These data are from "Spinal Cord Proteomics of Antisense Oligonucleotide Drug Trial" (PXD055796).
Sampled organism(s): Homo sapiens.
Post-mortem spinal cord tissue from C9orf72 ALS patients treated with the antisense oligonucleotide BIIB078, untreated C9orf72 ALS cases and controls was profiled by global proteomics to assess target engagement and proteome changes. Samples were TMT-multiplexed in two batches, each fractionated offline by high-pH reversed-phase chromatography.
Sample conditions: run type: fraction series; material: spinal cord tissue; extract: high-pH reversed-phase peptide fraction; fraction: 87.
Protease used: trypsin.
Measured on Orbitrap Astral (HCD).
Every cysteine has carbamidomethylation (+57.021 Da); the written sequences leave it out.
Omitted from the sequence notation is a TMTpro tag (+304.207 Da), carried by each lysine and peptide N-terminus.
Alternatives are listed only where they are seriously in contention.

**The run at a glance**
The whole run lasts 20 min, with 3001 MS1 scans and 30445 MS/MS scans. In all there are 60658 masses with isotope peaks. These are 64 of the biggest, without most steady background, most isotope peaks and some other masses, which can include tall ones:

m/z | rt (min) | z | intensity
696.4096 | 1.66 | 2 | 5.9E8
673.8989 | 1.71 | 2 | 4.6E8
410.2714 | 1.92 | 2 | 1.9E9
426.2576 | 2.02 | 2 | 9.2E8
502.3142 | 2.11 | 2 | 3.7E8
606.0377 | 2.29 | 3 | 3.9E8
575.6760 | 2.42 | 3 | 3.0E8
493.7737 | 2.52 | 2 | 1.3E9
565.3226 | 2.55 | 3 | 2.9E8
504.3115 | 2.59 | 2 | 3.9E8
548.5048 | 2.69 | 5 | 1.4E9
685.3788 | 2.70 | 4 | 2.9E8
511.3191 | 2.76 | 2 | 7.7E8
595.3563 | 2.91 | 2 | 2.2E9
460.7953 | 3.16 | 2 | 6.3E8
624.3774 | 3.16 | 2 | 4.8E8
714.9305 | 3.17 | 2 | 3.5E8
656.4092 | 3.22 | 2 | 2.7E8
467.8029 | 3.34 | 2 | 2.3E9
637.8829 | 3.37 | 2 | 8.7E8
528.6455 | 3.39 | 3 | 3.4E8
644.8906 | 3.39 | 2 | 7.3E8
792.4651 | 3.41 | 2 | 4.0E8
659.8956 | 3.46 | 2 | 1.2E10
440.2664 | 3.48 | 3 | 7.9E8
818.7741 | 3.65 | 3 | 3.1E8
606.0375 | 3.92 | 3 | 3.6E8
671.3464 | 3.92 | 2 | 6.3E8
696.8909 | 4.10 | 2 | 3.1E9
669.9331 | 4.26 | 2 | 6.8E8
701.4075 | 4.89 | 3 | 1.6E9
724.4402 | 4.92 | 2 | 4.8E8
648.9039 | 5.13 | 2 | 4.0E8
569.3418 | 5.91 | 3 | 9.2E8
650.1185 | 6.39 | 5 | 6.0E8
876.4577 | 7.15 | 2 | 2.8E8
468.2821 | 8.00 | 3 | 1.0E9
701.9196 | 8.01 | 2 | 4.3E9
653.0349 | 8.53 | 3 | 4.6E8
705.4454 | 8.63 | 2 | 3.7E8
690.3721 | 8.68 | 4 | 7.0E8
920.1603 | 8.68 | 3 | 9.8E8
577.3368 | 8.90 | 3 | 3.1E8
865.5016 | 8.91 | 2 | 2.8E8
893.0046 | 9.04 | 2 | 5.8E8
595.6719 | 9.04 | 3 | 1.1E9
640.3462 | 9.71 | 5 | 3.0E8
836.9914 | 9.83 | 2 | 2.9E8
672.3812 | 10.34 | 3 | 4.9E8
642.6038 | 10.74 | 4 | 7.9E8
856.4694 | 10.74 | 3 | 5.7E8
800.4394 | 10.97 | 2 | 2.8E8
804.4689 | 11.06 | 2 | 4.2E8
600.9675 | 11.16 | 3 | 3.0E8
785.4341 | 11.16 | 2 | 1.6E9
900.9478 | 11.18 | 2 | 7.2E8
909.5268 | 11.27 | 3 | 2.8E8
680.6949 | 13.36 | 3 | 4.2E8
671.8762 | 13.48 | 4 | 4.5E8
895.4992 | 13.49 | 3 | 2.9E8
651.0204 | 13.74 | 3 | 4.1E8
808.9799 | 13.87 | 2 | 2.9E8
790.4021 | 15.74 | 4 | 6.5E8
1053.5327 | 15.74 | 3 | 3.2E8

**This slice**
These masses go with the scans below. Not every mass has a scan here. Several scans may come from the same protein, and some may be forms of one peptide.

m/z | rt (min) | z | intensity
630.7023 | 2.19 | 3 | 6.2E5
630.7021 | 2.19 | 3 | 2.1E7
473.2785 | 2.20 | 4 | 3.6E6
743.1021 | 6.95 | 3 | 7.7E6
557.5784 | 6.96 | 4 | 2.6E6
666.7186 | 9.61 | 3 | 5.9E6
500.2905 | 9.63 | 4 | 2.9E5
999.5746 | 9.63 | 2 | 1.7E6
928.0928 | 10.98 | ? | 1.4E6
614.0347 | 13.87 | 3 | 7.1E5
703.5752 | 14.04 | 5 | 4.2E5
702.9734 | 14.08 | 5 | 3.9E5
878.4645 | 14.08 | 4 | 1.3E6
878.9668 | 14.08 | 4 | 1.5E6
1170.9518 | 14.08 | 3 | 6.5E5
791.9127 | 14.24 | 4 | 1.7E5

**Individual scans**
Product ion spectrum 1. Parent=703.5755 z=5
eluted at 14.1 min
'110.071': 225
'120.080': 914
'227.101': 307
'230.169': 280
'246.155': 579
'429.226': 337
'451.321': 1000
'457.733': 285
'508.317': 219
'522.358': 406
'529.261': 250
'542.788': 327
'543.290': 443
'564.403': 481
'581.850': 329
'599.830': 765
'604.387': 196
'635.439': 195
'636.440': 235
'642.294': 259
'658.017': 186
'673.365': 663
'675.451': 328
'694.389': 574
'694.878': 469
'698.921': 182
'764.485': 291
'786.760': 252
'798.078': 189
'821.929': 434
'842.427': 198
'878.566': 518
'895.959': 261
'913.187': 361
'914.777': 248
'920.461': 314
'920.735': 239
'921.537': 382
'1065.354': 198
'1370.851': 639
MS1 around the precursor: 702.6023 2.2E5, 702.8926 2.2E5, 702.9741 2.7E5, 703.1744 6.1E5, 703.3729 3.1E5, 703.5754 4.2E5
Best hit: GETHQGIGLFPSNFVTADLTAEPEMIK picked at isotope +3
Conf.: 90%
Source protein: Signal transducing adapter molecule 1 (STAM, Q92783)
Annotated peaks: {"110.071": "imm H", "120.080": "imm F", "429.226": "b5++", "451.321": "y1", "457.733": "b6++", "542.788": "b8++", "543.290": "b8++ isotope", "564.403": "y2", "821.929": "b13++", "921.537": "y5"}

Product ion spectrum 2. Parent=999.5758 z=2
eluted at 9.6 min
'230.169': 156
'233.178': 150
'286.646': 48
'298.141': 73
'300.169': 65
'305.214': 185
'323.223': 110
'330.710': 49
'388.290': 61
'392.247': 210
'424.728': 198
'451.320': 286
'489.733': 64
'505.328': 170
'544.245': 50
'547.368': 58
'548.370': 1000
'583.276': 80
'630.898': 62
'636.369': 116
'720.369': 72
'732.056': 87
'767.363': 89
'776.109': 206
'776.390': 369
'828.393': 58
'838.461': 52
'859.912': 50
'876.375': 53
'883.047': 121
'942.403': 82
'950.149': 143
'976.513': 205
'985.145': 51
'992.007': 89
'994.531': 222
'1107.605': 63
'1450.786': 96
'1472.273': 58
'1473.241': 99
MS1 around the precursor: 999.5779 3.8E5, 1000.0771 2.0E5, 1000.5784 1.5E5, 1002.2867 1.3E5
Best hit: SIMTEQLETIPK
Conf.: 99%
Source protein: Microtubule-associated protein 2 (MAP2, P11137)
Annotated peaks: {"305.214": "cleaved tag", "392.247": "b1", "451.320": "y1", "505.328": "b2", "548.370": "y2", "636.369": "b3", "976.513": "b6-H2O", "994.531": "b6", "1107.605": "b7", "1450.786": "b10"}

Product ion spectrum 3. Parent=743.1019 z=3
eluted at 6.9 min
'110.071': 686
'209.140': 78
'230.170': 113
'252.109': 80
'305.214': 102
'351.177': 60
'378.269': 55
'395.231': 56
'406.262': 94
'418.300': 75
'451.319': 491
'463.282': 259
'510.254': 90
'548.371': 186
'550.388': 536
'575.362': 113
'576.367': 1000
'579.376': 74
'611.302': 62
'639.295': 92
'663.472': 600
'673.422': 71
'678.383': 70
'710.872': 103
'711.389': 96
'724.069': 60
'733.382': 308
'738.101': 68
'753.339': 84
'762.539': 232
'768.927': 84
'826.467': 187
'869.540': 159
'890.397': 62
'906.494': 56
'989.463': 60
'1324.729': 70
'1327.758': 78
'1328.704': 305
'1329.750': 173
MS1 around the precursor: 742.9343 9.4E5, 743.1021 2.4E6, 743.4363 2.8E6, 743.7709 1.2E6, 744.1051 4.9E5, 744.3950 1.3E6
Best hit: TGLPPVTDENHVIVK
Conf.: 99%
Source protein: Microtubule-associated protein 2 (MAP2, P11137)
Annotated peaks: {"110.071": "imm H", "252.109": "int(NH)", "305.214": "cleaved tag", "351.177": "int(NHV)", "378.269": "a1", "395.231": "int(PPVT)", "406.262": "b1", "451.319": "y1", "463.282": "b2", "510.254": "int(PPVTD)", "548.371": "a3", "550.388": "y2", "576.367": "b3", "639.295": "int(PPVTDE)", "663.472": "y3", "673.422": "b4", "733.382": "b11++", "762.539": "y4", "826.467": "y12++", "869.540": "b6", "1328.704": "b10"}

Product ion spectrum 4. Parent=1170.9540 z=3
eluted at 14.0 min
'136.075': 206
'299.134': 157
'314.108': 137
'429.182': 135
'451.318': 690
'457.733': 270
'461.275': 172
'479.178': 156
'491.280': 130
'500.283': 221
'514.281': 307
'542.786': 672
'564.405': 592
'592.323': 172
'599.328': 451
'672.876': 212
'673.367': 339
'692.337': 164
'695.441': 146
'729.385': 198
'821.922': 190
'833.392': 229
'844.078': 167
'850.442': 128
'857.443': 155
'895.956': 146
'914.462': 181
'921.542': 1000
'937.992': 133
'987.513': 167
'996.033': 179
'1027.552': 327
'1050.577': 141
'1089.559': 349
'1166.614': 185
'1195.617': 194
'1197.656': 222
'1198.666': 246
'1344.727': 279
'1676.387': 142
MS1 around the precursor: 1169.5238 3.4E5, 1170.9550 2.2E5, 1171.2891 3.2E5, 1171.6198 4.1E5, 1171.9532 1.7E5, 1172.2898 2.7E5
Best hit: GETHQGIGLFPSNFVTADLTAEPEMIK
Conf.: 99%
Source protein: Signal transducing adapter molecule 1 (STAM, Q92783)
Annotated peaks: {"299.134": "int(PSN)", "451.318": "y1", "457.733": "b6++", "461.275": "y5++", "491.280": "b2", "514.281": "b7++", "542.786": "b8++", "564.405": "y2", "592.323": "b3", "599.328": "b9++", "672.876": "b10++", "695.441": "y3", "729.385": "b4", "821.922": "b13++", "857.443": "b5", "914.462": "b6", "921.542": "y5", "1027.552": "b7", "1050.577": "y6", "1195.617": "b20++", "1197.656": "b9", "1198.666": "b9 isotope", "1344.727": "b10"}

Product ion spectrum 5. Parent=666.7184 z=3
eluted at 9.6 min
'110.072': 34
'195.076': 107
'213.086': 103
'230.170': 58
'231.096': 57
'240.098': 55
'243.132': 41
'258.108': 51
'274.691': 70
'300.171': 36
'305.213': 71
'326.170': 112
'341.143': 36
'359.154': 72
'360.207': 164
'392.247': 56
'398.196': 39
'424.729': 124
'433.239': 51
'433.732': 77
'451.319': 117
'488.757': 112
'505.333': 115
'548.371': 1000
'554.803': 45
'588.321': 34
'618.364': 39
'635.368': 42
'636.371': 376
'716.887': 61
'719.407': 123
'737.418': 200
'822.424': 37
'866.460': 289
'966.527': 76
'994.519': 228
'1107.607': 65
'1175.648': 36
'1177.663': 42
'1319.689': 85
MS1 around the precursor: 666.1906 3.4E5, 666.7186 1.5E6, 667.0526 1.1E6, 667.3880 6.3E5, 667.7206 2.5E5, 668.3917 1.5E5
Same neutral mass as scan 2, at another charge and at about the same time. Recurring here: scan 2's b1, b2, b3, b6, b7, y1 and y2.
Best hit: SIMTEQLETIPK
Conf.: 99%
Source protein: Microtubule-associated protein 2 (MAP2, P11137)
Annotated peaks: {"213.086": "int(TE-H2O)", "231.096": "int(TE)", "240.098": "int(EQ-H2O)", "243.132": "int(LE)", "258.108": "int(EQ)", "274.691": "y2++", "305.213": "cleaved tag", "341.143": "int(TEQ-H2O)", "359.154": "int(TEQ)", "392.247": "b1", "451.319": "y1", "505.333": "b2", "548.371": "y2", "618.364": "b3-H2O", "636.371": "b3", "719.407": "b4-H2O", "737.418": "b4", "866.460": "b5", "966.527": "a6", "994.519": "b6", "1107.607": "b7", "1319.689": "b9-H2O"}

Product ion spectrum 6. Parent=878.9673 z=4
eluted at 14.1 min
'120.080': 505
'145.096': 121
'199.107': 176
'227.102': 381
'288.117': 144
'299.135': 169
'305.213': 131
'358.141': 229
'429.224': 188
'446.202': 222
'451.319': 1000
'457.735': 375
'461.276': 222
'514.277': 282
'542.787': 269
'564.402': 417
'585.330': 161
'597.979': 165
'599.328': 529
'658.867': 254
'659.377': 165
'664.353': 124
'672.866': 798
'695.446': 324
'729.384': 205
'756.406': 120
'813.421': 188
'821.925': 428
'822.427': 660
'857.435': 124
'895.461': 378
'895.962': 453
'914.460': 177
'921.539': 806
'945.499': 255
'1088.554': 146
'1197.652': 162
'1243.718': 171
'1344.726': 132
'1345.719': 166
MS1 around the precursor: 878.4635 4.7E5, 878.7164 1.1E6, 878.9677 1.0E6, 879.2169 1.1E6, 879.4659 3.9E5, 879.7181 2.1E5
Best hit: GETHQGIGLFPSNFVTADLTAEPEMIK picked at isotope +2
Conf.: 99%
Source protein: Signal transducing adapter molecule 1 (STAM, Q92783)
Annotated peaks: {"120.080": "imm F", "199.107": "int(EP-CO)", "227.102": "int(EP)", "288.117": "int(TAD)", "299.135": "int(PSN)", "305.213": "cleaved tag", "358.141": "int(PEM)", "429.224": "b5++", "446.202": "int(FPSN)", "451.319": "y1", "457.735": "b6++", "461.276": "y5++", "514.277": "b7++", "542.787": "b8++", "564.402": "y2", "599.328": "b9++", "659.377": "y9-H2O++", "664.353": "b10-NH3++", "672.866": "b10++", "695.446": "y3", "729.384": "b4", "813.421": "b13-NH3++", "821.925": "b13++", "822.427": "b13++ isotope", "857.435": "b5", "895.461": "b14++", "895.962": "b14++ isotope", "914.460": "b6", "921.539": "y5", "1088.554": "b18++", "1197.652": "b9", "1344.726": "b10", "1345.719": "b10 isotope"}

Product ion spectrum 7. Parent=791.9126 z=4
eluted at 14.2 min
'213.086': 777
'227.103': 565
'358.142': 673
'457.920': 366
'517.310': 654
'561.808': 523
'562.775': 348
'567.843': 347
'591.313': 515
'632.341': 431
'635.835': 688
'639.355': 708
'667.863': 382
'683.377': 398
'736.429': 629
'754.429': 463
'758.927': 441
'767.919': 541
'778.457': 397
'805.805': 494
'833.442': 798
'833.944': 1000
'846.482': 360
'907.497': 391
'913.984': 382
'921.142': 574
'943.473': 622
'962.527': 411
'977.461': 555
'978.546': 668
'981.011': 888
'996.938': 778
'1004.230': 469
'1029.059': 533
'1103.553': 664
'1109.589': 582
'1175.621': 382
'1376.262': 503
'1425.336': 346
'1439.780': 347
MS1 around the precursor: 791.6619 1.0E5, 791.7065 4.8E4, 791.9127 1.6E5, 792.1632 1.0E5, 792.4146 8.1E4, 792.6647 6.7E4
Best hit: DFYKN[+0.9840]GTVMAPDLPEMLDLAGTR picked at isotope +1
Conf.: 70%
Source protein: Microtubule-associated protein 2 (MAP2, P11137), if the peptide is right
Annotated peaks: {"517.310": "y5", "632.341": "y6", "639.355": "b5++", "667.863": "b6++", "758.927": "b8-H2O++", "767.919": "b8++", "833.442": "b9++", "833.944": "b9++ isotope"}

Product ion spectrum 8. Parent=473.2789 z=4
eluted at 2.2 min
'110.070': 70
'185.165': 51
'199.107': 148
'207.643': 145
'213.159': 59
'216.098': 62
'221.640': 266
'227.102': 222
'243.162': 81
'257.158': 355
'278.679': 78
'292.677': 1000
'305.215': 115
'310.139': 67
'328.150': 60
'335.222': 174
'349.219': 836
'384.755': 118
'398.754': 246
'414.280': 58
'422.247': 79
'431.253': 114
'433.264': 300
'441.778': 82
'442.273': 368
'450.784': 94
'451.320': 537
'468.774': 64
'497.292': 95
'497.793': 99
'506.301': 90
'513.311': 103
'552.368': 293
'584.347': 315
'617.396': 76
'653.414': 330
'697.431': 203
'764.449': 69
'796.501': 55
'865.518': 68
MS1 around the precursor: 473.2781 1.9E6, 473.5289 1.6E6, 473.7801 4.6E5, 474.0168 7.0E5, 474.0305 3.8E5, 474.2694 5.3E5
Best hit: HAALVSQPETTK
Conf.: 99%
Source protein: Microtubule-associated protein 2 (MAP2, P11137)
Annotated peaks: {"110.070": "imm H", "185.165": "int(LV-CO)", "199.107": "int(PE-CO)", "213.159": "int(LV)", "216.098": "int(SQ)", "221.640": "b1++", "227.102": "int(PE)", "257.158": "b2++", "292.677": "b3++", "305.215": "cleaved tag", "310.139": "int(PET-H2O)", "328.150": "int(PET)", "349.219": "b4++", "398.754": "b5++", "414.280": "a1", "431.253": "y5-H2O++", "433.264": "b6-H2O++", "442.273": "b1", "451.320": "y1", "468.774": "precursor-H2O++++", "497.292": "b7-H2O++", "497.793": "b7-H2O++ isotope", "506.301": "b7++", "513.311": "b2", "552.368": "y2", "584.347": "b3", "653.414": "y3", "697.431": "b4", "764.449": "y4-H2O", "796.501": "b5", "865.518": "b6-H2O"}

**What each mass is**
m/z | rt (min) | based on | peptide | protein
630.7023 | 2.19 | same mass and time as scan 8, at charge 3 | HAALVSQPETTK | MAP2
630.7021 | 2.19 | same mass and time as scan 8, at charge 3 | HAALVSQPETTK | MAP2
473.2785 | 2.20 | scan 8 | HAALVSQPETTK | MAP2
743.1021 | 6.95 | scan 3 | TGLPPVTDENHVIVK | MAP2
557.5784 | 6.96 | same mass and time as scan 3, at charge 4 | TGLPPVTDENHVIVK | MAP2
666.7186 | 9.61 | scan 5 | SIMTEQLETIPK | MAP2
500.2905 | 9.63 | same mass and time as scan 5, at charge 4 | SIMTEQLETIPK | MAP2
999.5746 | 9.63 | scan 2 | SIMTEQLETIPK | MAP2
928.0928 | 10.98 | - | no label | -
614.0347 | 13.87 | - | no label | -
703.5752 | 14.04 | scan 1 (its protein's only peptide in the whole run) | GETHQGIGLFPSNFVTADLTAEPEMIK picked at isotope +3 | STAM (rests on one peptide)
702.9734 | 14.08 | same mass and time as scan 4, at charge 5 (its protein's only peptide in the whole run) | GETHQGIGLFPSNFVTADLTAEPEMIK | STAM (rests on one peptide)
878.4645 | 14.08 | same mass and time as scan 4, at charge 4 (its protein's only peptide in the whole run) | GETHQGIGLFPSNFVTADLTAEPEMIK | STAM (rests on one peptide)
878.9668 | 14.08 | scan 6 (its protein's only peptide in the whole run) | GETHQGIGLFPSNFVTADLTAEPEMIK picked at isotope +2 | STAM (rests on one peptide)
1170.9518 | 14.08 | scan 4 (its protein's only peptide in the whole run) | GETHQGIGLFPSNFVTADLTAEPEMIK | STAM (rests on one peptide)
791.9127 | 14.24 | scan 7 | DFYKN[+0.9840]GTVMAPDLPEMLDLAGTR picked at isotope +1 (uncertain) | MAP2, if the peptide is right

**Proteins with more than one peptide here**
- Scans 2, 3, 5 and 8: 3 peptides of Microtubule-associated protein 2 (MAP2, P11137). These scans cover residues 194-205, 845-859 and 1398-1409 of its 1827 residues. Scan 7 may belong here too.